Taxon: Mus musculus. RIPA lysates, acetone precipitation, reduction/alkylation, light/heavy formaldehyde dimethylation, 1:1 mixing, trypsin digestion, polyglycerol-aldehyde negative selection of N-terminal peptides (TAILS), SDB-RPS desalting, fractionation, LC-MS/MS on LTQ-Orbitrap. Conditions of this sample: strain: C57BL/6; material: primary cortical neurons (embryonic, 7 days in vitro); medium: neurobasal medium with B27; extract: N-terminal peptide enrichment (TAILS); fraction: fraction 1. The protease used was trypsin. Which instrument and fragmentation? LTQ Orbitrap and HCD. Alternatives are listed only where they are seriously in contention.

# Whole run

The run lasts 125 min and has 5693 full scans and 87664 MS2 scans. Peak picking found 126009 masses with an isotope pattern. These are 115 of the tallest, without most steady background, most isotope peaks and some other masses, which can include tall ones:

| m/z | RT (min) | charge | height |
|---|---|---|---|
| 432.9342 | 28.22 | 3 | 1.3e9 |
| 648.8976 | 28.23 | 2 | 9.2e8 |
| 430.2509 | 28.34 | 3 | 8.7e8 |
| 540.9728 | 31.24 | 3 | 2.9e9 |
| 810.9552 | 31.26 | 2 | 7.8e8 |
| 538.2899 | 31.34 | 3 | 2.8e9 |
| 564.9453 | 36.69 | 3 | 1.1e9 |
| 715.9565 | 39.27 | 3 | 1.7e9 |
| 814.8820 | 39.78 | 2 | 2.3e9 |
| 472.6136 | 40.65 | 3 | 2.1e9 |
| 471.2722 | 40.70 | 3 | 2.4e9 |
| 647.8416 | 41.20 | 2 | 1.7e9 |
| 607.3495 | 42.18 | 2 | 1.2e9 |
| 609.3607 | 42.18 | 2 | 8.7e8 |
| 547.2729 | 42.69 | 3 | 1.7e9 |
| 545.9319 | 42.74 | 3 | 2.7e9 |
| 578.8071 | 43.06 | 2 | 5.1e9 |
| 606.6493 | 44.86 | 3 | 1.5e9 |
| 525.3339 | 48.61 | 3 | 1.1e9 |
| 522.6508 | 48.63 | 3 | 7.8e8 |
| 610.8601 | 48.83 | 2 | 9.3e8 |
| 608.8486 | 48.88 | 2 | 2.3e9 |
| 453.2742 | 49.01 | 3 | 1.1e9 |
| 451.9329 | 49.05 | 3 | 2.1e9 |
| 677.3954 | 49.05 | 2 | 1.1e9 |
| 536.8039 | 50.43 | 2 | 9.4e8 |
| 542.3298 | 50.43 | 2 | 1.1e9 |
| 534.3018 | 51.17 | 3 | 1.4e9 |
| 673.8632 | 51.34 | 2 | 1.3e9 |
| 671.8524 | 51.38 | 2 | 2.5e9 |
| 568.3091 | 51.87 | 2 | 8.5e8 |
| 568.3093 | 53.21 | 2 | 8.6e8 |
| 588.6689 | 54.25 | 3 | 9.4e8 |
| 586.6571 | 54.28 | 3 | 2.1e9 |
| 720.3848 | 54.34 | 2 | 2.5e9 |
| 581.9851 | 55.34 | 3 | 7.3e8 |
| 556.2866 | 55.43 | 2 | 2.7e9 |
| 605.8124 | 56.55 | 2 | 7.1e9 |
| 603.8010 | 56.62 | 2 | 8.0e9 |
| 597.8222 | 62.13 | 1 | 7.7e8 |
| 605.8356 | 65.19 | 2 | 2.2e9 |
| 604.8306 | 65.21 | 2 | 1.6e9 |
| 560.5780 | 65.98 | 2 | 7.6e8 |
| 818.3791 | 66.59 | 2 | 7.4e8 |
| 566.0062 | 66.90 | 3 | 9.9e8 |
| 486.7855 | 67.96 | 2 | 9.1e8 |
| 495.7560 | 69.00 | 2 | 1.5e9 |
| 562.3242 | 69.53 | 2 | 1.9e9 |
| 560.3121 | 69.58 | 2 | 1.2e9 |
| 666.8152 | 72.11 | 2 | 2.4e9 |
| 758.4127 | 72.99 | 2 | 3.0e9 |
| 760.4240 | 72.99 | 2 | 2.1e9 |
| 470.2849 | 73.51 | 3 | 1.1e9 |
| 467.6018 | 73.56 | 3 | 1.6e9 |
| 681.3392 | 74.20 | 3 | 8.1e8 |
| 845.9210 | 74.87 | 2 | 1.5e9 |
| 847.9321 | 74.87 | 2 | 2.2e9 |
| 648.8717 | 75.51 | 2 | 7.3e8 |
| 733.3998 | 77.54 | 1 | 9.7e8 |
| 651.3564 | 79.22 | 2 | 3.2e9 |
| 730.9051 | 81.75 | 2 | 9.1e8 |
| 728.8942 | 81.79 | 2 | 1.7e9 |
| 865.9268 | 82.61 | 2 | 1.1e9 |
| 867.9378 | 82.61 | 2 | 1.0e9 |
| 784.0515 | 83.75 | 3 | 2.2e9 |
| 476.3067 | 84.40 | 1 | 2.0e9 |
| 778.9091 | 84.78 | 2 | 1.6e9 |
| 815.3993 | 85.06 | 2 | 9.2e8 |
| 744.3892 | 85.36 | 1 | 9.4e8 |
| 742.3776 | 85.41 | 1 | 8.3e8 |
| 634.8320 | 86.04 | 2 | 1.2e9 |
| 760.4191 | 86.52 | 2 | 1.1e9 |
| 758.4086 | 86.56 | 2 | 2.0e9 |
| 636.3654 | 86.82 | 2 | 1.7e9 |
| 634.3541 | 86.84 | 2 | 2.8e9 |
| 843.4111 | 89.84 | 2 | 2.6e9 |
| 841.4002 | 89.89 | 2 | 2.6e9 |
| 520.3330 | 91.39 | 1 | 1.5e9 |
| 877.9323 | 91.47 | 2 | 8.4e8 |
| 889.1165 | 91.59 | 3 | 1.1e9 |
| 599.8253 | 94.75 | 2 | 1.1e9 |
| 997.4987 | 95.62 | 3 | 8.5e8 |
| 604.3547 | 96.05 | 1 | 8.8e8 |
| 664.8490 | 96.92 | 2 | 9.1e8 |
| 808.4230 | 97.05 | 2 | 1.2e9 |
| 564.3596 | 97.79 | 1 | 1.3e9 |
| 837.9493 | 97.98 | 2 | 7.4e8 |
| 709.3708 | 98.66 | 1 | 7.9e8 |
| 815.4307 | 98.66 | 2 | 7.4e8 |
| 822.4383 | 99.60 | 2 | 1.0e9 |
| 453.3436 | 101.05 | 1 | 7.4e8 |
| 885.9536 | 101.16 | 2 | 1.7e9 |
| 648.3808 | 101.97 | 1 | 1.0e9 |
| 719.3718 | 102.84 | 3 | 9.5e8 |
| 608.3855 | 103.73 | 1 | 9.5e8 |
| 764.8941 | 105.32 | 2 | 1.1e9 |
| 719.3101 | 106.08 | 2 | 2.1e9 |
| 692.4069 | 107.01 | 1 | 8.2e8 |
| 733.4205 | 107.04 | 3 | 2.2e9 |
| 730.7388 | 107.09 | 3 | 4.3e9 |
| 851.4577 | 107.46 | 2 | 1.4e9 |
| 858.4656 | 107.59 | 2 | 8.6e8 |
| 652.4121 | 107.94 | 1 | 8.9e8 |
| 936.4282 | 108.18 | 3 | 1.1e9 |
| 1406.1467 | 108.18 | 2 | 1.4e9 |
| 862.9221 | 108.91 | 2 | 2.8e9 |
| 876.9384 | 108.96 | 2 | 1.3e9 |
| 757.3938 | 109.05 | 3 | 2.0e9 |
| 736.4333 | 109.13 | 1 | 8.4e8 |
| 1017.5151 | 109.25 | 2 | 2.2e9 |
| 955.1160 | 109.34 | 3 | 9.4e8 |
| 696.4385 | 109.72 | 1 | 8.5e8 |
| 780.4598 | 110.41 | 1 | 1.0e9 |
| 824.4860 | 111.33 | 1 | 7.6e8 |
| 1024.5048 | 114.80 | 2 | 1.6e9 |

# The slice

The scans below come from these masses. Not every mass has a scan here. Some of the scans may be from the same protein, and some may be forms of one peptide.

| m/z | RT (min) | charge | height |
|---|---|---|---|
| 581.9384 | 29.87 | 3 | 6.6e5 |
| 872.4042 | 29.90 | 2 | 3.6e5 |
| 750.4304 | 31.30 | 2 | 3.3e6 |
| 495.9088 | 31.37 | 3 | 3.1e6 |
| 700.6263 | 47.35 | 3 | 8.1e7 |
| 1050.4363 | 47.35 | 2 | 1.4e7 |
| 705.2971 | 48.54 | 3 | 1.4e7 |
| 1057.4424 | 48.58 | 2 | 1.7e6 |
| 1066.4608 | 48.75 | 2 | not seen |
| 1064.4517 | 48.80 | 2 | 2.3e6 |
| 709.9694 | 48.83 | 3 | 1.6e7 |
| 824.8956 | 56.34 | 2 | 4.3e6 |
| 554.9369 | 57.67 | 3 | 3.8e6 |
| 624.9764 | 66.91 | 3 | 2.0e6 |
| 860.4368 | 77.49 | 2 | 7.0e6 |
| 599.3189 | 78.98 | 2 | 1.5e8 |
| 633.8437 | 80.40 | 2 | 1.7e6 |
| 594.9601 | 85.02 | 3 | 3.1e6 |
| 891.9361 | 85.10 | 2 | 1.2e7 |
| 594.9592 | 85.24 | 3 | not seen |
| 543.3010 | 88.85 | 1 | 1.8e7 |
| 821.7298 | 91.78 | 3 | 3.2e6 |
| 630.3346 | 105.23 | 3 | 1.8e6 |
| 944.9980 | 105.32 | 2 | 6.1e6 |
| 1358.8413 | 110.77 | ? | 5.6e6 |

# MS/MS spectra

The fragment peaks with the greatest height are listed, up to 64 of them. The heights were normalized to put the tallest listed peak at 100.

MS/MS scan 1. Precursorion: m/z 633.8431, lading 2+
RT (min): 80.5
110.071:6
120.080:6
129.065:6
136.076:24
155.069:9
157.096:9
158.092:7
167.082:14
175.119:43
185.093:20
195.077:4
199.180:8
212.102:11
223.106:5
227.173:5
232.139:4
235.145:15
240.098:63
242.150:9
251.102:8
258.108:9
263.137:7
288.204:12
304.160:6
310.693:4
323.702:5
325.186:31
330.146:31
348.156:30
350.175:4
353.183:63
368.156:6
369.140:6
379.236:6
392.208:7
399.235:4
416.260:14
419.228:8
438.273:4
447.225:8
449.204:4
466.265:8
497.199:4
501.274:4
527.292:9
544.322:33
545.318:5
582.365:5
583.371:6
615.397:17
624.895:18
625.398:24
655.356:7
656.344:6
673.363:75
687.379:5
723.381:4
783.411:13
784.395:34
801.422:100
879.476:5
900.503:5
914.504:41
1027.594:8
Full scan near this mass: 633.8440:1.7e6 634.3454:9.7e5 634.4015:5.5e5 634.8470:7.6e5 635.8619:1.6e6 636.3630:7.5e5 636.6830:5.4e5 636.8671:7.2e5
Assigned peaks: y1-NH3 = 158.092 | y1 = 175.119 | int LL-CO = 199.180 | a2 = 212.102 | int LL = 227.173 | b2 = 240.098 | int QL = 242.150 | int QE = 258.108 | y2 = 288.204 | a3 = 325.186 | b3 = 353.183 | y6-H2O(2+) = 392.208 | y3-NH3 = 399.235 | y3 = 416.260 | a4 = 438.273 | b4 = 466.265 | y4-NH3 = 527.292 | y4 = 544.322 | y5-H2O = 655.356 | y5-NH3 = 656.344 | y5 = 673.363 | y6-H2O = 783.411 | y6-NH3 = 784.395 | y6 = 801.422 | y7 = 914.504 | y8 = 1027.594
Rank 1: [Gln->pyro-Glu]-QQLLQEQQLR - 99%
Protein: Mitogen-activated protein kinase kinase kinase kinase 4 (Map4k4, P97820)

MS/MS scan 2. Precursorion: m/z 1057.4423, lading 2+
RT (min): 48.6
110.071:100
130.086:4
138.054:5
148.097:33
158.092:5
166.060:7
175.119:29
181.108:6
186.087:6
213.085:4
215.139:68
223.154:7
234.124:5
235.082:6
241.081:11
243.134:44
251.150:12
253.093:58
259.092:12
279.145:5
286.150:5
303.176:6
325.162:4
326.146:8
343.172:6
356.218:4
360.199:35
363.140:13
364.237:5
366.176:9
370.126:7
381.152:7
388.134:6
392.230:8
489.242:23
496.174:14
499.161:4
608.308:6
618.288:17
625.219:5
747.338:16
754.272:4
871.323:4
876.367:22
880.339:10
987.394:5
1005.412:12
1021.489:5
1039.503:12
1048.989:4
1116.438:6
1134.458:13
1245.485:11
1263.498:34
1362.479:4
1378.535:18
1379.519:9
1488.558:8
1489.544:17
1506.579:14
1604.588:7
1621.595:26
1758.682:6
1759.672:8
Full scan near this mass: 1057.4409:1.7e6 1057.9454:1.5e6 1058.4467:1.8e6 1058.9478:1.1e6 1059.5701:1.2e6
Assigned peaks: no ion series assigned
Rank 1: no confident match

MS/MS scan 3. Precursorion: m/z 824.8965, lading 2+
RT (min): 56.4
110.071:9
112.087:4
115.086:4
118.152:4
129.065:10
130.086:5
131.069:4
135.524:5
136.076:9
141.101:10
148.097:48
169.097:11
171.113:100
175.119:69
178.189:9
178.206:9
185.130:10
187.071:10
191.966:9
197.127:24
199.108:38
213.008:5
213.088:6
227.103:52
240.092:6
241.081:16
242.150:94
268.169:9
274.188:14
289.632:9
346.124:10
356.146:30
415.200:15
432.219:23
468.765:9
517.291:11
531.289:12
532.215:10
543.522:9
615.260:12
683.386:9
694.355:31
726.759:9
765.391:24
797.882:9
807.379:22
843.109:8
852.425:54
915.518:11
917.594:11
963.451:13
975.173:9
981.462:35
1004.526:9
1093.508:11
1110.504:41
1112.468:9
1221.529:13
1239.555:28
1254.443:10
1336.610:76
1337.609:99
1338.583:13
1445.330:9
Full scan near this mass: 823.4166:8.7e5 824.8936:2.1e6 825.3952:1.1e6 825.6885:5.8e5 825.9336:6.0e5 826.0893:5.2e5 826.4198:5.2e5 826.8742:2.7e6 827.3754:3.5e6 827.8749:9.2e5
Assigned peaks: Imm-R-NH3 = 112.087 | int GA = 129.065 | Imm-Y = 136.076 | int AP-CO = 141.101 | int AP = 169.097 | b2 = 171.113 | y1 = 175.119 | int GE = 187.071 | int PE-CO = 199.108 | int PE = 227.103 | b3 = 242.150 | int EES = 346.124 | int PEE = 356.146 | y4-NH3 = 415.200 | y4 = 432.219 | y5 = 531.289 | y6 = 694.355 | y7 = 765.391 | y8 = 852.425 | y9-H2O = 963.451 | y9 = 981.462 | y10 = 1110.504 | y11-H2O = 1221.529 | y11 = 1239.555 | y12 = 1336.610 | y12 iso1 = 1337.609
Rank 1: LGAAPEEESAYVAGER - 99%
Protein: NSFL1 cofactor p47 (Nsfl1c, Q9CZ44)

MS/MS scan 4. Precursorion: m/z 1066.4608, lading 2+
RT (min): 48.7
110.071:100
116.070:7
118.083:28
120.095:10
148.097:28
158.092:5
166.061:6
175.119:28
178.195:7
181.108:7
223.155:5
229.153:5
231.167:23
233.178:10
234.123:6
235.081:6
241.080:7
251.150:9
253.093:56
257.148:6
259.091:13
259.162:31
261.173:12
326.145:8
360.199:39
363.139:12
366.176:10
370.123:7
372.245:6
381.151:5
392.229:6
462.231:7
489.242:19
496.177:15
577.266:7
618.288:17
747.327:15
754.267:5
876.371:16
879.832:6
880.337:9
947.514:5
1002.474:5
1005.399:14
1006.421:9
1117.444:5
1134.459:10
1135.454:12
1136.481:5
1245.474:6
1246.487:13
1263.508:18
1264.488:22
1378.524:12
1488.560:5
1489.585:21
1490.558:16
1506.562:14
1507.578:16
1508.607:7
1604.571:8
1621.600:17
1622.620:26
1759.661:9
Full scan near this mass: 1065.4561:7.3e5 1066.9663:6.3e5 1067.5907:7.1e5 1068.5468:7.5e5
Assigned peaks: Imm-H = 110.071 | a1 = 120.095 | y1-NH3 = 158.092 | y1 = 175.119 | int IH-CO = 223.155 | a2 = 233.178 | int EE-H2O = 241.080 | int IH = 251.150 | int HD = 253.093 | int EE = 259.091 | b2 = 261.173 | y3 = 360.199 | int IHD = 366.176 | int HDQ = 381.151 | y4 = 489.242 | int HDQD = 496.177 | y5 = 618.288 | y6 = 747.327 | y7 = 876.371 | y14(2+) = 879.832 | y14(2+) iso1 = 880.337 | y8 = 1005.399 | y9-NH3 = 1117.444 | y9 = 1134.459 | y9 iso1 = 1135.454 | y10-H2O = 1245.474 | y10-NH3 = 1246.487 | y10 = 1263.508 | y11 = 1378.524 | y12-H2O = 1488.560 | y12-NH3 = 1489.585 | y12 = 1506.562 | y12 iso1 = 1507.578 | y13-NH3 = 1604.571 | y13 = 1621.600
Rank 1: [Dimethyl:2H(4)]-DLIHDQDEEEEEEEGQR - 90%
Protein: NSFL1 cofactor p47 (Nsfl1c, Q9CZ44)

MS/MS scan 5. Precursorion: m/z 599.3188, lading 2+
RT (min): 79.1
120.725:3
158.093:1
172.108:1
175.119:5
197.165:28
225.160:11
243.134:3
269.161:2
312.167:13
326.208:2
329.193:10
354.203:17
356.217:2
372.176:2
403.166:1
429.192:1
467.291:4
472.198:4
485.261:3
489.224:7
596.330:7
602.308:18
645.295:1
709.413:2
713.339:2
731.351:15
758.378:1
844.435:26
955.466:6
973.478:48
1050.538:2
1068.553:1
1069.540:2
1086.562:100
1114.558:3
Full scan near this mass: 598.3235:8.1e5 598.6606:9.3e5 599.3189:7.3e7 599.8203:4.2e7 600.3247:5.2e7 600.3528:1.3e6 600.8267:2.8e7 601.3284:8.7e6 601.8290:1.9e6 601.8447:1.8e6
Assigned peaks: no ion series assigned
Rank 1: no confident match

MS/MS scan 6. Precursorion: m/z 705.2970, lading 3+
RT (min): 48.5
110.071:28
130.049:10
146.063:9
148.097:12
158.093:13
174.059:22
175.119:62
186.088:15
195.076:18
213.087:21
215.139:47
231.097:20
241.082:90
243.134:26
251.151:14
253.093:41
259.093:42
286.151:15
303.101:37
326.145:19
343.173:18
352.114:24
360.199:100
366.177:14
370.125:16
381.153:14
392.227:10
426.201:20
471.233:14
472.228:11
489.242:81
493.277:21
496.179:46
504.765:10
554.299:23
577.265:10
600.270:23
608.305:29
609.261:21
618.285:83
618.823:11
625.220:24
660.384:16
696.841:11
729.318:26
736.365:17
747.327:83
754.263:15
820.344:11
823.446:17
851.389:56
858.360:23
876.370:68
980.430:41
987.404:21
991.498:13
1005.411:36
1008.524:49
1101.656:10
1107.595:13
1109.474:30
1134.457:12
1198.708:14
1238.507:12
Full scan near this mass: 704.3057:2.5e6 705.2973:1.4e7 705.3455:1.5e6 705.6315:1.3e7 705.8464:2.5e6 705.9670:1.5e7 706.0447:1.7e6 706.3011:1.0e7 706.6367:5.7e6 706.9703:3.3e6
Assigned peaks: no ion series assigned
Rank 1: none found

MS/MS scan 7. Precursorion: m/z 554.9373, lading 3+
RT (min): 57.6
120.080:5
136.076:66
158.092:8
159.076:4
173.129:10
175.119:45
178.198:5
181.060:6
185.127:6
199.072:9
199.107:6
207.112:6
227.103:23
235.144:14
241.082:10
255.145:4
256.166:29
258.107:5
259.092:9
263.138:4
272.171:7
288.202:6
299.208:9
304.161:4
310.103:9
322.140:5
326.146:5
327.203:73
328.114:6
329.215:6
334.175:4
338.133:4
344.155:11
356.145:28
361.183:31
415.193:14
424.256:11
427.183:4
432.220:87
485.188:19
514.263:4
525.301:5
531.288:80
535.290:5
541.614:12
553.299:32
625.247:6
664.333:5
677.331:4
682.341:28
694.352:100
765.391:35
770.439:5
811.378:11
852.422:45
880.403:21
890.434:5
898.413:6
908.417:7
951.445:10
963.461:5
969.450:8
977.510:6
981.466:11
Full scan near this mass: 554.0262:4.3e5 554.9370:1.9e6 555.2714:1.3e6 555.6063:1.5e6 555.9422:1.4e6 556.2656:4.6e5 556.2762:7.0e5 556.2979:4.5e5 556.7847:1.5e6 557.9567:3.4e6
Assigned peaks: no ion series assigned
Rank 1: unassigned

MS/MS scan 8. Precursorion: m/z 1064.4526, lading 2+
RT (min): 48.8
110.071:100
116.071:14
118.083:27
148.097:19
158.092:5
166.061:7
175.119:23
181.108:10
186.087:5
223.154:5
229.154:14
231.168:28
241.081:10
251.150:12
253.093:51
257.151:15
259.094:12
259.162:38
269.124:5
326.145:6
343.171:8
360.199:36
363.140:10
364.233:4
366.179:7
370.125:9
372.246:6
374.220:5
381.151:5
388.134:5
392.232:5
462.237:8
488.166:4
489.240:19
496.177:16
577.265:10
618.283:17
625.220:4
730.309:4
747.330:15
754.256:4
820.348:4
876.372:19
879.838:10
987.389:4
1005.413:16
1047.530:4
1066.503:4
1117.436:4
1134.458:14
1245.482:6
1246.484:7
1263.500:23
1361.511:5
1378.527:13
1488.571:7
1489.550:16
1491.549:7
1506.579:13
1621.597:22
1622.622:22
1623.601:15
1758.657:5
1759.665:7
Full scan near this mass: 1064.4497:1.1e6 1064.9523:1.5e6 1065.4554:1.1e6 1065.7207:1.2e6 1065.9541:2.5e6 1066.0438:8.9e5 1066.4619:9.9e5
Against scan 4, the neutral mass is about 4.02 Da lighter. Shared peaks include that scan's y7, y8, y9, y10, y11, y12, y13 and y14(2+). Shifted by that mass: scan 4's b2 to 257.151.
Assigned peaks: Imm-H = 110.071 | a1 = 116.071 | y1-NH3 = 158.092 | y1 = 175.119 | int GQ = 186.087 | int IH-CO = 223.154 | a2 = 229.154 | int EE-H2O = 241.081 | int IH = 251.150 | int HD = 253.093 | b2 = 257.151 | int EE = 259.094 | y3-NH3 = 343.171 | y3 = 360.199 | int LIH = 364.233 | int IHD = 366.179 | int EEE-H2O = 370.125 | int HDQ = 381.151 | int EEE = 388.134 | int DQDE = 488.166 | y4 = 489.240 | int HDQD = 496.177 | y5 = 618.283 | y6-NH3 = 730.309 | y6 = 747.330 | y7 = 876.372 | y14(2+) = 879.838 | y8-H2O = 987.389 | y8 = 1005.413 | y9-NH3 = 1117.436 | y9 = 1134.458 | y10-H2O = 1245.482 | y10-NH3 = 1246.484 | y10 = 1263.500 | y11-NH3 = 1361.511 | y11 = 1378.527 | y12-H2O = 1488.571 | y12-NH3 = 1489.550 | y12 = 1506.579 | y13 = 1621.597 | b13-NH3 = 1622.622 | y14 = 1758.657 | y14 iso1 = 1759.665
Rank 1: [Dimethyl]-DLIHDQDEEEEEEEGQR - 90%
Protein: NSFL1 cofactor p47 (Nsfl1c, Q9CZ44)

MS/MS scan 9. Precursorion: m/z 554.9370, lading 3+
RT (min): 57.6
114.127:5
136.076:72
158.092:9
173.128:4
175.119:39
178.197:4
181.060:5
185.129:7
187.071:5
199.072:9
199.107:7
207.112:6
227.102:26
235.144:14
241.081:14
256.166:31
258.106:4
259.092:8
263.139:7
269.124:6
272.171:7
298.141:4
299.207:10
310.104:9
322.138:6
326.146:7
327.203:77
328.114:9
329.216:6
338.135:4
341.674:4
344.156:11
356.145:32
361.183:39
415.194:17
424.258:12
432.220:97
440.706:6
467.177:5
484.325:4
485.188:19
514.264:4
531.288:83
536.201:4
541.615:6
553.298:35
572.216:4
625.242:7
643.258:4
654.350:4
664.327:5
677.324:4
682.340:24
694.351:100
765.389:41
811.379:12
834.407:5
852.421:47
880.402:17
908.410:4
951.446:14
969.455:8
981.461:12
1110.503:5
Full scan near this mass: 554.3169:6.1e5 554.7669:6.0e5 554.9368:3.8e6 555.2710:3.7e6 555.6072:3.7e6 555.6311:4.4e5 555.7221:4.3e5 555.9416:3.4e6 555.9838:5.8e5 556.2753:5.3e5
Assigned peaks: no ion series assigned
Rank 1: no confident match

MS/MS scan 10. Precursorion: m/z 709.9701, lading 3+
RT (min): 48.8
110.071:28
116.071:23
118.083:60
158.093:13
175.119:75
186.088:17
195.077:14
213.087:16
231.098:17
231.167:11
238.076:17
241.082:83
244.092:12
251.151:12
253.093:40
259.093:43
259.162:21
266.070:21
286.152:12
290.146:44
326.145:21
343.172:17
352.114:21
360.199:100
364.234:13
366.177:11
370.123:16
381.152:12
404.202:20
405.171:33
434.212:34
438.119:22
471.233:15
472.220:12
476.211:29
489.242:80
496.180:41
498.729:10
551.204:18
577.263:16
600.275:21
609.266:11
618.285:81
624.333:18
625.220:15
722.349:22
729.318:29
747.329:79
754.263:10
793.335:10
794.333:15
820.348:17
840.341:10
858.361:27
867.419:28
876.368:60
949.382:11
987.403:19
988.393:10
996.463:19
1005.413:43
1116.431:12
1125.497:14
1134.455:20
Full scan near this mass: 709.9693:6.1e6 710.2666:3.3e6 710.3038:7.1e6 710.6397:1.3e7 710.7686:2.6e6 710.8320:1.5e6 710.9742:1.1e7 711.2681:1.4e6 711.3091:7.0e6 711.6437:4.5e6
Same neutral mass as scan 8, at another charge and at about the same time. Shared peaks include scan 8's y1, y3, y4, y5, y6, y7, y8 and y9.
Assigned peaks: Imm-H = 110.071 | a1 = 116.071 | y1-NH3 = 158.093 | y1 = 175.119 | int GQ = 186.088 | int EE-CO = 231.098 | int EE-H2O = 241.082 | int DQ = 244.092 | int IH = 251.151 | int HD = 253.093 | int EE = 259.093 | y2-NH3 = 286.152 | y3-NH3 = 343.172 | y3 = 360.199 | int LIH = 364.234 | int IHD = 366.177 | int HDQ = 381.152 | y4-H2O = 471.233 | y4-NH3 = 472.220 | y4 = 489.242 | int HDQD = 496.180 | y5-H2O = 600.275 | y5 = 618.285 | y6-H2O = 729.318 | y6 = 747.329 | y7-H2O = 858.361 | y7 = 876.368 | y8-H2O = 987.403 | y8-NH3 = 988.393 | y8 = 1005.413 | y9 = 1134.455
Rank 1: [Dimethyl]-DLIHDQDEEEEEEEGQR - 90%
Protein: NSFL1 cofactor p47 (Nsfl1c, Q9CZ44)

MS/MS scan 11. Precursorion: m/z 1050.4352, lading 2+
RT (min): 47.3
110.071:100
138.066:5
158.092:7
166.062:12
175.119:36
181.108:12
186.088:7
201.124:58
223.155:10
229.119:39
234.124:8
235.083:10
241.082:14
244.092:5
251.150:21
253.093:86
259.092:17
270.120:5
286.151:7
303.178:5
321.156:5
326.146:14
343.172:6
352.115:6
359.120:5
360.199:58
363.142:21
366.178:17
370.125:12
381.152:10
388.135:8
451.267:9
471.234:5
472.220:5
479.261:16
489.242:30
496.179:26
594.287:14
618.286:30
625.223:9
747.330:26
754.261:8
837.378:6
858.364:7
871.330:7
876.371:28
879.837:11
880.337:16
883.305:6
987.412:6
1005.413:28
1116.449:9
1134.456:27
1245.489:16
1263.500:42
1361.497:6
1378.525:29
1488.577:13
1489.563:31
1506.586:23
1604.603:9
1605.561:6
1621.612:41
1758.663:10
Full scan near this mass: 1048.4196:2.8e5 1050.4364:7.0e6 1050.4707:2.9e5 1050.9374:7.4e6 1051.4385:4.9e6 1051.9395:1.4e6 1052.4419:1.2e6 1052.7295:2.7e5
Against scan 10, the neutral mass is about 28.03 Da lighter. The peaks in common include that scan's y1, y3, y4, y5, y6, y7, y8 and y9.
Assigned peaks: Imm-H = 110.071 | y1-NH3 = 158.092 | y1 = 175.119 | int GQ = 186.088 | a2 = 201.124 | int IH-CO = 223.155 | b2 = 229.119 | int EE-H2O = 241.082 | int DQ = 244.092 | int IH = 251.150 | int HD = 253.093 | int EE = 259.092 | y2-NH3 = 286.151 | y2 = 303.178 | y3-NH3 = 343.172 | int DQD = 359.120 | y3 = 360.199 | int IHD = 366.178 | int EEE-H2O = 370.125 | int HDQ = 381.152 | int EEE = 388.135 | a4 = 451.267 | y4-H2O = 471.234 | y4-NH3 = 472.220 | b4 = 479.261 | y4 = 489.242 | int HDQD = 496.179 | b5 = 594.287 | y5 = 618.286 | y6 = 747.330 | b7 = 837.378 | y7-H2O = 858.364 | y14-NH3(2+) = 871.330 | y7 = 876.371 | y14(2+) = 879.837 | y14(2+) iso1 = 880.337 | y8-H2O = 987.412 | y8 = 1005.413 | y9-H2O = 1116.449 | y9 = 1134.456 | y10-H2O = 1245.489 | y10 = 1263.500 | y11-NH3 = 1361.497 | y11 = 1378.525 | y12-H2O = 1488.577 | y12-NH3 = 1489.563 | y12 = 1506.586 | y13 = 1621.612 | y14 = 1758.663
Rank 1: DLIHDQDEEEEEEEGQR - 99%
Protein: NSFL1 cofactor p47 (Nsfl1c, Q9CZ44)

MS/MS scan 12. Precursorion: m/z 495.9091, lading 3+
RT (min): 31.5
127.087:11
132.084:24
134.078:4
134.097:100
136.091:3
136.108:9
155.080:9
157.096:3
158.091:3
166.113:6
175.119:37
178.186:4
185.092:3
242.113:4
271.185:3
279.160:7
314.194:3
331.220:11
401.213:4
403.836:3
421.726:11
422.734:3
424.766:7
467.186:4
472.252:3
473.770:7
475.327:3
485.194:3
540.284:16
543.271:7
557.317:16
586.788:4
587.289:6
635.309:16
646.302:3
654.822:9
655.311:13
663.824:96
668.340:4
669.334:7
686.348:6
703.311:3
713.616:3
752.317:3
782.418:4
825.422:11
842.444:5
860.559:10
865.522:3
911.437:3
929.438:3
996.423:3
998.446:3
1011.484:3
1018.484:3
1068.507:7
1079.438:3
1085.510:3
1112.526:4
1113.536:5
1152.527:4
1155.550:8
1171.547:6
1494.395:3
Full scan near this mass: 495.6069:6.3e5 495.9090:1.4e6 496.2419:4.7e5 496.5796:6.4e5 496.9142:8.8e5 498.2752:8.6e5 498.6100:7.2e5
Assigned peaks: int GP-CO = 127.087 | a1 = 132.084 | int GP = 155.080 | int GV = 157.096 | y1-NH3 = 158.091 | y2(2+) = 166.113 | y1 = 175.119 | int PS = 185.092 | int GPS = 242.113 | y4(2+) = 279.160 | y2-NH3 = 314.194 | y2 = 331.220 | y7(2+) = 421.726 | int PSGGEG = 485.194 | y4-NH3 = 540.284 | y10(2+) = 543.271 | y4 = 557.317 | y11(2+) = 586.788 | y11(2+) iso1 = 587.289 | y12(2+) = 635.309 | y13-H2O(2+) = 654.822 | y13-NH3(2+) = 655.311 | y13(2+) = 663.824 | y5-H2O = 668.340 | y5-NH3 = 669.334 | y5 = 686.348 | y7-NH3 = 825.422 | y7 = 842.444 | y9-NH3 = 1011.484 | y10-NH3 = 1068.507 | y11-NH3 = 1155.550
Rank 1: [Dimethyl]-MGPSGGEGVEPERR - 90%
Protein: LIM and SH3 domain protein 1 (Lasp1, Q61792)

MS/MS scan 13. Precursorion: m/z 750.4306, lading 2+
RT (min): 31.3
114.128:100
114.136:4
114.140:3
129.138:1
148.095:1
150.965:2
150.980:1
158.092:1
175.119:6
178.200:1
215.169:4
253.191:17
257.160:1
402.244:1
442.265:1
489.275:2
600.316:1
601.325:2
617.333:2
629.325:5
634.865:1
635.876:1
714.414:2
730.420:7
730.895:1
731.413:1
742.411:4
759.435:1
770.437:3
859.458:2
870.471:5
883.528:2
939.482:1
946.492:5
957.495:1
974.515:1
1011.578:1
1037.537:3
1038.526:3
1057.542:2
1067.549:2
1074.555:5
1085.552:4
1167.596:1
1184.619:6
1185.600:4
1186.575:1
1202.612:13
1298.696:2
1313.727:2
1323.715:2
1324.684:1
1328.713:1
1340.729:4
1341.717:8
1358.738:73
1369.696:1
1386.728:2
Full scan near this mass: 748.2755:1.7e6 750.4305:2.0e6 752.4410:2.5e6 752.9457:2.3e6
Assigned peaks: a1 = 114.128 | y1-NH3 = 158.092 | y1 = 175.119 | y2-NH3 = 257.160 | y3 = 402.244 | b7(2+) = 442.265 | y4 = 489.275 | y5-NH3 = 600.316 | y5 = 617.333 | y6 = 730.420 | b6 = 770.437 | y7 = 859.458 | b7 = 883.528 | y8 = 946.492 | b8 = 1011.578 | y9-NH3 = 1057.542 | y9 = 1074.555 | y10-NH3 = 1185.600 | y10 = 1202.612 | y11-H2O = 1340.729 | y11-NH3 = 1341.717 | y11 = 1358.738
Rank 1: [Dimethyl]-LK[Dimethyl]QQSELQSQVR - 90%
Protein: LIM and SH3 domain protein 1 (Lasp1, Q61792)

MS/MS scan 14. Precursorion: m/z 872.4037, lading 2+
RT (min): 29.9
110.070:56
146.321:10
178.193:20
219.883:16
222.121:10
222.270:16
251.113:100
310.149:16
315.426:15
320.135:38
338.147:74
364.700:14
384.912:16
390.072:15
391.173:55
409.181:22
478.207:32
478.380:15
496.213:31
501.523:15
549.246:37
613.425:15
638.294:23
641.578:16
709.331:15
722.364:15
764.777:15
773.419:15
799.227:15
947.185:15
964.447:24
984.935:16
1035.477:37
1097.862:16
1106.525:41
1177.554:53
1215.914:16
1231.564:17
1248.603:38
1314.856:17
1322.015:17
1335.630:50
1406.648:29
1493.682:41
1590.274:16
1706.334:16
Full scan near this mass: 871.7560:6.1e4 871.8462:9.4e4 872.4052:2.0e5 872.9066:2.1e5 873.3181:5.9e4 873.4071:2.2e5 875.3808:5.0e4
Assigned peaks: Imm-H = 110.070 | b2 = 251.113 | a3 = 310.149 | b3-H2O = 320.135 | b3 = 338.147 | b4-H2O = 391.173 | b4 = 409.181 | b5-H2O = 478.207 | b5 = 496.213 | b6-H2O = 549.246 | b7 = 638.294 | b8 = 709.331 | y10 = 964.447 | y11 = 1035.477 | y12 = 1106.525 | y13 = 1177.554 | y14-NH3 = 1231.564 | y14 = 1248.603 | y15 = 1335.630 | y16 = 1406.648 | y17 = 1493.682
Rank 1: [Acetyl]-AHSASAAAAASSNSAQSGR - 90%
Protein: AT-rich interactive domain-containing protein 1B (Arid1b, E9Q4N7)

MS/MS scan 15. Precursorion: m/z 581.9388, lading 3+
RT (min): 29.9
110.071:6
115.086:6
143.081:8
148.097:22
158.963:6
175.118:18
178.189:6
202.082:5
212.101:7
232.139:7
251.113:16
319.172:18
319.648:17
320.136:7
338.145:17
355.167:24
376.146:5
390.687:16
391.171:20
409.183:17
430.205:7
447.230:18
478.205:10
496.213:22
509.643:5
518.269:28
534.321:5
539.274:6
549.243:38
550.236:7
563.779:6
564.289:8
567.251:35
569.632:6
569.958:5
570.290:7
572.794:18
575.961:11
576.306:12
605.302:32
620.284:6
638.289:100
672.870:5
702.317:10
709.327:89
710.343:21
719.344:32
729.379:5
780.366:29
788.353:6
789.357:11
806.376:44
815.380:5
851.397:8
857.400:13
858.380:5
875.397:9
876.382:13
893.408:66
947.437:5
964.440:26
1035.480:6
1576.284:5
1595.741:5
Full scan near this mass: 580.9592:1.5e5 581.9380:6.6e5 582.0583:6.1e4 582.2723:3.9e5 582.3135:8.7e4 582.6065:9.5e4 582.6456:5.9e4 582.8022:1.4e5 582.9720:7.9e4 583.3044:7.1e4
The same neutral mass as scan 14, at another charge and at about the same time. The peaks in common include that scan's b2, b3, b4, b5, b7, b8, y10 and y11.
Assigned peaks: Imm-H = 110.071 | int AA-CO = 115.086 | int AA = 143.081 | y1 = 175.118 | int SN = 202.082 | y2 = 232.139 | b2 = 251.113 | y3 = 319.172 | b7(2+) = 319.648 | b3-H2O = 320.136 | b3 = 338.145 | b8(2+) = 355.167 | int SSNS = 376.146 | b9(2+) = 390.687 | b4-H2O = 391.171 | b4 = 409.183 | y4-NH3 = 430.205 | y4 = 447.230 | b5-H2O = 478.205 | b5 = 496.213 | y5 = 518.269 | b6-H2O = 549.243 | b6 = 567.251 | y6 = 605.302 | b7-H2O = 620.284 | b7 = 638.289 | y7-NH3 = 702.317 | b8 = 709.327 | y7 = 719.344 | b9 = 780.366 | y8-NH3 = 789.357 | y8 = 806.376 | b10 = 851.397 | y9-H2O = 875.397 | y9-NH3 = 876.382 | y9 = 893.408 | y10 = 964.440 | y11 = 1035.480
Rank 1: [Acetyl]-AHSASAAAAASSNSAQSGR - 99%
Protein: AT-rich interactive domain-containing protein 1B (Arid1b, E9Q4N7)

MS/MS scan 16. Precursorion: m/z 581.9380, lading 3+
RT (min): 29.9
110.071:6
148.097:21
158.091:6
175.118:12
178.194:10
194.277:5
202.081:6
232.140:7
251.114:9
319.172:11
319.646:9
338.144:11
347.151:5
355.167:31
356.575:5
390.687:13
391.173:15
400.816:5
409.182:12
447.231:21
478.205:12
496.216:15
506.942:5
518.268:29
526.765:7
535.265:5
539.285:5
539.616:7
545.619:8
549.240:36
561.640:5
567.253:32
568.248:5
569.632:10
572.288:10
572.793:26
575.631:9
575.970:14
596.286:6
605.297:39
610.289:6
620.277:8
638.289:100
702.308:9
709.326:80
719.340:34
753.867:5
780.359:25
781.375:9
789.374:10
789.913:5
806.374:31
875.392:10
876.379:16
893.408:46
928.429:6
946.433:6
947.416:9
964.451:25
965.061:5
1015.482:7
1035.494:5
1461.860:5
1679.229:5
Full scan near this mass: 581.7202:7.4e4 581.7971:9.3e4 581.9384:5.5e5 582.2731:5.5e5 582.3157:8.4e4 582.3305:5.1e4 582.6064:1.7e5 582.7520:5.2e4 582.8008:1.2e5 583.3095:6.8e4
Same neutral mass as scan 14, at another charge and at about the same time. The peaks in common include scan 14's b2, b3, b4, b5, b7, b8, y10 and y11.
Assigned peaks: Imm-H = 110.071 | y1-NH3 = 158.091 | y1 = 175.118 | int SN = 202.081 | y2 = 232.140 | b2 = 251.114 | y3 = 319.172 | b7(2+) = 319.646 | b3 = 338.144 | b8(2+) = 355.167 | b9(2+) = 390.687 | b4-H2O = 391.173 | b4 = 409.182 | y4 = 447.231 | b5-H2O = 478.205 | b5 = 496.216 | y5 = 518.268 | b6-H2O = 549.240 | b6 = 567.253 | y6 = 605.297 | b7-H2O = 620.277 | b7 = 638.289 | y7-NH3 = 702.308 | b8 = 709.326 | y7 = 719.340 | b9 = 780.359 | y8 = 806.374 | y9-H2O = 875.392 | y9-NH3 = 876.379 | y9 = 893.408 | y10-H2O = 946.433 | y10-NH3 = 947.416 | y10 = 964.451 | y11 = 1035.494
Rank 1: [Acetyl]-AHSASAAAAASSNSAQSGR - 99%
Protein: AT-rich interactive domain-containing protein 1B (Arid1b, E9Q4N7)

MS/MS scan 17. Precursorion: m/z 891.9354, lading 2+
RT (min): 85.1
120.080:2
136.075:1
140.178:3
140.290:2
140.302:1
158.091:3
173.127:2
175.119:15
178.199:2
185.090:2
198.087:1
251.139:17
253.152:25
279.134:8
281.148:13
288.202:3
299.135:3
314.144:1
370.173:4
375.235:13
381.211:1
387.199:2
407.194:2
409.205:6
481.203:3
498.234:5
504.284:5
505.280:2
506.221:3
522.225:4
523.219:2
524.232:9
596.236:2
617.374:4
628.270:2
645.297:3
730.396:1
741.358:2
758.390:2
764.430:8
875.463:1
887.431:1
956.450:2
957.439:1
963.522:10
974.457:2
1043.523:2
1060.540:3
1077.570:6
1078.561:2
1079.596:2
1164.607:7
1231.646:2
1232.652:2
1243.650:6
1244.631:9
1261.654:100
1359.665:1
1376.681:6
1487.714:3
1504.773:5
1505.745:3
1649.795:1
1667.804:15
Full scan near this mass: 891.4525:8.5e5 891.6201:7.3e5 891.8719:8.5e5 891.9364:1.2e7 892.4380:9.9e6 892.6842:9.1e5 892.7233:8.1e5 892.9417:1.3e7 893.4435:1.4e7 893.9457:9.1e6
Assigned peaks: Imm-F = 120.080 | Imm-Y = 136.075 | y1-NH3 = 158.091 | y1 = 175.119 | int PS = 185.090 | a2 = 251.139 | b2 = 279.134 | y2 = 288.202 | int PSN = 299.135 | int NAQ = 314.144 | int PSNA = 370.173 | y3 = 375.235 | b3 = 407.194 | int PSNAQ = 498.234 | b4 = 522.225 | int PSNAQF = 645.297 | y6 = 764.430 | y7-NH3 = 875.463 | y8 = 963.522 | y9-NH3 = 1060.540 | y9 = 1077.570 | y10 = 1164.607 | y11-H2O = 1243.650 | y11-NH3 = 1244.631 | y11 = 1261.654 | y12-NH3 = 1359.665 | y12 = 1376.681 | y13-NH3 = 1487.714 | y14-H2O = 1649.795 | y14 = 1667.804
Rank 1: [Dimethyl]-SYQDPSNAQFLESIR - 90%
Protein: NSFL1 cofactor p47 (Nsfl1c, Q9CZ44)

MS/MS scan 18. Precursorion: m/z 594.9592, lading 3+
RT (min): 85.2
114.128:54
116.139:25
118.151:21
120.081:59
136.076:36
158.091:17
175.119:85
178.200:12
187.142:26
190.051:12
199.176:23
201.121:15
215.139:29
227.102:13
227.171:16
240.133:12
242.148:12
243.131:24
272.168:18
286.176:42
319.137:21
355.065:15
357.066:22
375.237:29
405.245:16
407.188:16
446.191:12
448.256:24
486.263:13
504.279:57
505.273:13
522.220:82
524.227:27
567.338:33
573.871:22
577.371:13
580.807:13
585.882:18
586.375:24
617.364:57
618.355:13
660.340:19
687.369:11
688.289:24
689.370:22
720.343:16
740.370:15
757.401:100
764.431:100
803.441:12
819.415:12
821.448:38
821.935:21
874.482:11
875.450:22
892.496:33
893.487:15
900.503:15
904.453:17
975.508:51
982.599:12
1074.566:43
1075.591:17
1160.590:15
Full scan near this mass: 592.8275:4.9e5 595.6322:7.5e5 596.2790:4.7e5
Same neutral mass as scan 17, in a different charge state and at about the same time. Shared peaks include that scan's b4, y1, y3 and y6.
Assigned peaks: Imm-F = 120.081 | Imm-Y = 136.076 | y1-NH3 = 158.091 | y1 = 175.119 | y3 = 375.237 | y4-H2O = 486.263 | y4 = 504.279 | b4 = 522.220 | y5 = 617.364 | b6-H2O = 688.289 | y6 = 764.431 | y7-H2O = 874.482 | y7 = 892.496
Rank 1: [Dimethyl]-SYQDPSNAQFLESIR - 90%
Protein: NSFL1 cofactor p47 (Nsfl1c, Q9CZ44)

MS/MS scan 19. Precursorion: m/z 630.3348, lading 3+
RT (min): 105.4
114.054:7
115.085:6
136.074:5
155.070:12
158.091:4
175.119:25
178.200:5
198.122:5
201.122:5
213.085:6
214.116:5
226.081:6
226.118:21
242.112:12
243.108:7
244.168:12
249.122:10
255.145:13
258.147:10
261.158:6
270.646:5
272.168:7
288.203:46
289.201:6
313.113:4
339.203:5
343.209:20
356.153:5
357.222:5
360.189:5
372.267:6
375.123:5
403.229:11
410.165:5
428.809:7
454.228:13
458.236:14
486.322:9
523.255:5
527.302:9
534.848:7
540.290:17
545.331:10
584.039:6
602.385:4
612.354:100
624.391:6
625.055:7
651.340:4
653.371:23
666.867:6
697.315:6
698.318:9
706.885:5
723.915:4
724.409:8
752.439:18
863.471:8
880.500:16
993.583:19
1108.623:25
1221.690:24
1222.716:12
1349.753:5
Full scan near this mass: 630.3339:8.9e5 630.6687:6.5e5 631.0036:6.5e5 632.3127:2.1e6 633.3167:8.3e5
Assigned peaks: b1 = 114.054 | y1-NH3 = 158.091 | y1 = 175.119 | int PQ-CO = 198.122 | a2 = 214.116 | int PQ = 226.118 | b2 = 242.112 | int QN = 243.108 | y4(2+) = 270.646 | y2 = 288.203 | int PQL = 339.203 | b3 = 356.153 | y3 = 403.229 | int PQLD = 454.228 | y4-NH3 = 523.255 | y4 = 540.290 | y5 = 653.371 | y11-NH3(2+) = 666.867 | y12(2+) = 723.915 | y6 = 752.439 | y7-NH3 = 863.471 | y7 = 880.500 | y8 = 993.583 | y9 = 1108.623 | y10 = 1221.690 | y11 = 1349.753
Rank 1: [Acetyl]-AQNSPQLDIQVLHDLR - 99%
Protein: TGF-beta-activated kinase 1 and MAP3K7-binding protein 3 (Tab3, Q571K4)

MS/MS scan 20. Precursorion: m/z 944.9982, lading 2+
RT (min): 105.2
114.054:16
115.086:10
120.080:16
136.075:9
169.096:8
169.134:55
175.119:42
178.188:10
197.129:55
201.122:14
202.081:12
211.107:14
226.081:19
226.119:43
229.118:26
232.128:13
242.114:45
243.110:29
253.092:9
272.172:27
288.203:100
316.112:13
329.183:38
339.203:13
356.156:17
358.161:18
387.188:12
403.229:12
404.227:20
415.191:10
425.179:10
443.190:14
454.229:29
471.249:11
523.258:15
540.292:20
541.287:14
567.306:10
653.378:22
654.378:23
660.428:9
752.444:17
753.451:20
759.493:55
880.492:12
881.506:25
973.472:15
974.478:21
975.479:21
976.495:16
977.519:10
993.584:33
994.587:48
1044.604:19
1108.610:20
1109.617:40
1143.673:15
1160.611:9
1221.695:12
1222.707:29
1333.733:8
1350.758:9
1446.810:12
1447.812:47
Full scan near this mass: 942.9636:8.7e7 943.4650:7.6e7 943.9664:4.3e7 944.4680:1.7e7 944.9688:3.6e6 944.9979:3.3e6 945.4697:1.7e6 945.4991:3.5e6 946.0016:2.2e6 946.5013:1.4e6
Same neutral mass as scan 19, at another charge and at about the same time. Shared peaks include scan 19's y3, y4, y5, y6, y7, y8, y9 and y10.
Assigned peaks: b1 = 114.054 | y1 = 175.119 | b2 = 242.114 | y2 = 288.203 | int PQL = 339.203 | b3 = 356.156 | y3 = 403.229 | a4 = 415.191 | b4-H2O = 425.179 | b4 = 443.190 | int PQLD = 454.229 | y4-NH3 = 523.258 | y4 = 540.292 | y5 = 653.378 | y6 = 752.444 | y7 = 880.492 | y8 = 993.584 | y9 = 1108.610 | y10 = 1221.695 | y12 = 1446.810
Rank 1: [Acetyl]-AQNSPQLDIQVLHDLR - 99%
Protein: TGF-beta-activated kinase 1 and MAP3K7-binding protein 3 (Tab3, Q571K4)

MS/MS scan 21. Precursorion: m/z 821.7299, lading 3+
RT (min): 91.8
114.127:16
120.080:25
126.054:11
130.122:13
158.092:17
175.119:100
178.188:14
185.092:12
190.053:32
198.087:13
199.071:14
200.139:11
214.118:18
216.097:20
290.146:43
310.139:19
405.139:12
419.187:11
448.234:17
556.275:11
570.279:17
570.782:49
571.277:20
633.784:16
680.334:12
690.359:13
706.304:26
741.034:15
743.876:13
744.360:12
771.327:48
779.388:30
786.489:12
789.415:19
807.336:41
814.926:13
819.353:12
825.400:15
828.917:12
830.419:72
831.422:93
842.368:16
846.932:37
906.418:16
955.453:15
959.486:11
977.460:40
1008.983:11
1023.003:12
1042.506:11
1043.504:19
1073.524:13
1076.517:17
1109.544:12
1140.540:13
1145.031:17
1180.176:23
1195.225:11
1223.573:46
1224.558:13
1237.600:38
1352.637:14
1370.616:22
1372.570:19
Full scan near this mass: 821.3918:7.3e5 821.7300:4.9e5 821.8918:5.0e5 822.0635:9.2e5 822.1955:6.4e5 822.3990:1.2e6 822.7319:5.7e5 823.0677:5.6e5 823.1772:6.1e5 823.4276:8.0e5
Assigned peaks: Imm-F = 120.080 | y1-NH3 = 158.092 | y1 = 175.119 | y2 = 290.146 | y3 = 419.187 | b9(2+) = 556.275 | y6 = 706.304 | y19(3+) = 741.034 | b12(2+) = 743.876 | b6 = 771.327 | b13(2+) = 779.388 | y7 = 807.336 | b14(2+) = 828.917 | b7 = 842.368 | y15(2+) = 846.932 | y8 = 906.418 | b8 = 955.453 | y17-H2O(2+) = 959.486 | y9 = 977.460 | b18(2+) = 1023.003 | y10 = 1076.517 | b20(2+) = 1145.031 | y11 = 1223.573 | y12 = 1352.637 | b11-NH3 = 1370.616
Rank 1: [Acetyl]-AEERQDALREFVAVTGTEEDR - 99%
Protein: NSFL1 cofactor p47 (Nsfl1c, Q9CZ44)

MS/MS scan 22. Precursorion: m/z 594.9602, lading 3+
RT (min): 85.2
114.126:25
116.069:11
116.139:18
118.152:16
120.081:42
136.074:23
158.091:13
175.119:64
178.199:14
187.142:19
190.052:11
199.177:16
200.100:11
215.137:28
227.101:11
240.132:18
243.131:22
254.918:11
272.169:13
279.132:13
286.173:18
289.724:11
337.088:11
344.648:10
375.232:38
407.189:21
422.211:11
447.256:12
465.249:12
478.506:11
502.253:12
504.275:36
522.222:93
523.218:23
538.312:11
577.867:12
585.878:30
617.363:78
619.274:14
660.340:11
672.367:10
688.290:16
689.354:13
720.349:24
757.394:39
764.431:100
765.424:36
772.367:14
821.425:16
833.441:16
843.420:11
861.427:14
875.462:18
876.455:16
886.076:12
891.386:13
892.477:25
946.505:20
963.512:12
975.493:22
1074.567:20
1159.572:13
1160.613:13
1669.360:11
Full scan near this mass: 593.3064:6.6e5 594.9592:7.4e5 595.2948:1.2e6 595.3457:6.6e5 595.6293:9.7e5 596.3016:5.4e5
The same neutral mass as scan 17, in a different charge state and at about the same time. Shared peaks include scan 17's b2, b3, b4, y1, y3, y6 and y8.
Assigned peaks: b1 = 116.069 | Imm-F = 120.081 | Imm-Y = 136.074 | y1-NH3 = 158.091 | y1 = 175.119 | int AQ = 200.100 | int LE-CO = 215.137 | int LE = 243.131 | b2 = 279.132 | y3 = 375.232 | b3 = 407.189 | y13(3+) = 502.253 | y4 = 504.275 | b4 = 522.222 | y5 = 617.363 | b5 = 619.274 | b6-H2O = 688.290 | y6 = 764.431 | y7-NH3 = 875.462 | b8 = 891.386 | y7 = 892.477 | y8-NH3 = 946.505 | y8 = 963.512
Rank 1: [Dimethyl]-SYQDPSNAQFLESIR - 90%
Protein: NSFL1 cofactor p47 (Nsfl1c, Q9CZ44)

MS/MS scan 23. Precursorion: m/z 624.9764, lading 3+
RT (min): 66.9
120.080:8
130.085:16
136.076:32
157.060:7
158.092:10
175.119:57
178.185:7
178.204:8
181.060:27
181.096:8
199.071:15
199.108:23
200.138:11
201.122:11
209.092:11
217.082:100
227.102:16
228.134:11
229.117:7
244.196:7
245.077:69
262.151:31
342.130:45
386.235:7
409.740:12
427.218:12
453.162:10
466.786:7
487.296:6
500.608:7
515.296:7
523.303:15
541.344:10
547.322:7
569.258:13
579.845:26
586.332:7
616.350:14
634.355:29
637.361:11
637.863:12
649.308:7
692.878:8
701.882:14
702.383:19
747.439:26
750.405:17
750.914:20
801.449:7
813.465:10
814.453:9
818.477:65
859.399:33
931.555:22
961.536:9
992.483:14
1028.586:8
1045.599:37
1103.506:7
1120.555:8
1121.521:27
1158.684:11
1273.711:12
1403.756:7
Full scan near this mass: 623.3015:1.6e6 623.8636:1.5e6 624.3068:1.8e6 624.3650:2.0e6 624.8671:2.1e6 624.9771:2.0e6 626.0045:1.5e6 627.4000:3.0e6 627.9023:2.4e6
Assigned peaks: y1-NH3 = 158.092 | y1 = 175.119 | int EP-CO = 199.108 | int IN-CO = 200.138 | int IS = 201.122 | int EP-H2O = 209.092 | a2 = 217.082 | int EP = 227.102 | int IN = 228.134 | int DI = 229.117 | b2 = 245.077 | y2 = 262.151 | int PED = 342.130 | y7(2+) = 409.740 | b4-H2O = 453.162 | y13(3+) = 500.608 | y9(2+) = 523.303 | y4 = 547.322 | int PEDIN = 569.258 | y10(2+) = 579.845 | y5 = 634.355 | y11(2+) = 637.361 | y11(2+) iso1 = 637.863 | y12-H2O(2+) = 692.878 | y12(2+) = 701.882 | y12(2+) iso1 = 702.383 | y6 = 747.439 | y13(2+) = 750.405 | y13(2+) iso1 = 750.914 | y7-NH3 = 801.449 | y7 = 818.477 | y8 = 931.555 | y9-NH3 = 1028.586 | y9 = 1045.599 | y10 = 1158.684 | y11 = 1273.711
Rank 1: DEEPEDINIAISK[Dimethyl]ESR - 90%
Protein: Keratinocyte-associated transmembrane protein 2 (Kct2, Q8K201) (or a close relative)

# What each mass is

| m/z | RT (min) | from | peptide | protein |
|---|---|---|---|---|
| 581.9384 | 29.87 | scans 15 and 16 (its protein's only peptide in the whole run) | [Acetyl]-AHSASAAAAASSNSAQSGR | Arid1b (rests on one peptide) |
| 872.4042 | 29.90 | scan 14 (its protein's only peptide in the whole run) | [Acetyl]-AHSASAAAAASSNSAQSGR | Arid1b (rests on one peptide) |
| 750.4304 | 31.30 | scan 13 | [Dimethyl]-LK[Dimethyl]QQSELQSQVR | Lasp1 |
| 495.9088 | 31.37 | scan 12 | [Dimethyl]-MGPSGGEGVEPERR | Lasp1 |
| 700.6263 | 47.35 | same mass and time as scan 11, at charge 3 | DLIHDQDEEEEEEEGQR | Nsfl1c |
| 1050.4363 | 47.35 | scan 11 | DLIHDQDEEEEEEEGQR | Nsfl1c |
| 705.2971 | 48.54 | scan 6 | not assigned | - |
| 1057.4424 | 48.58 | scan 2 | not assigned | - |
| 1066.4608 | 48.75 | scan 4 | [Dimethyl:2H(4)]-DLIHDQDEEEEEEEGQR | Nsfl1c |
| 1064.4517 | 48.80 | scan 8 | [Dimethyl]-DLIHDQDEEEEEEEGQR | Nsfl1c |
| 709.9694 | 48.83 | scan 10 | [Dimethyl]-DLIHDQDEEEEEEEGQR | Nsfl1c |
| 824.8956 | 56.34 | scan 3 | LGAAPEEESAYVAGER | Nsfl1c |
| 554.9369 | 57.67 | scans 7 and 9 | not assigned | - |
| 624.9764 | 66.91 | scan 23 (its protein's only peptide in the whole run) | DEEPEDINIAISK[Dimethyl]ESR | Kct2 (or a close relative) (rests on one peptide) |
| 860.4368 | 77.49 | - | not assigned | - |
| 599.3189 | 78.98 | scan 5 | not assigned | - |
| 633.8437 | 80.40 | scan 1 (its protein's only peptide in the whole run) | [Gln->pyro-Glu]-QQLLQEQQLR | Map4k4 (rests on one peptide) |
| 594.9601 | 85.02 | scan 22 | [Dimethyl]-SYQDPSNAQFLESIR | Nsfl1c |
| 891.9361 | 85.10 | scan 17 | [Dimethyl]-SYQDPSNAQFLESIR | Nsfl1c |
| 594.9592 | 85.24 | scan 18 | [Dimethyl]-SYQDPSNAQFLESIR | Nsfl1c |
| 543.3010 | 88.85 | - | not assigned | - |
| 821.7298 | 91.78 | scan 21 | [Acetyl]-AEERQDALREFVAVTGTEEDR | Nsfl1c |
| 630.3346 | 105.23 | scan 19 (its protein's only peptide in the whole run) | [Acetyl]-AQNSPQLDIQVLHDLR | Tab3 (rests on one peptide) |
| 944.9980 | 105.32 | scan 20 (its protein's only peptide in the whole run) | [Acetyl]-AQNSPQLDIQVLHDLR | Tab3 (rests on one peptide) |
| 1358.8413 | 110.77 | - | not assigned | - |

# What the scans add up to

- Scans 3, 4, 8, 10, 11, 17, 18, 21 and 22: 4 peptides of NSFL1 cofactor p47 (Nsfl1c, Q9CZ44). These scans cover residues 2-22, 77-93, 157-172 and 200-214 of its 370 residues.
- Scans 12 and 13: 2 peptides of LIM and SH3 domain protein 1 (Lasp1, Q61792). These scans cover residues 74-85 and 131-144 of its 263 residues.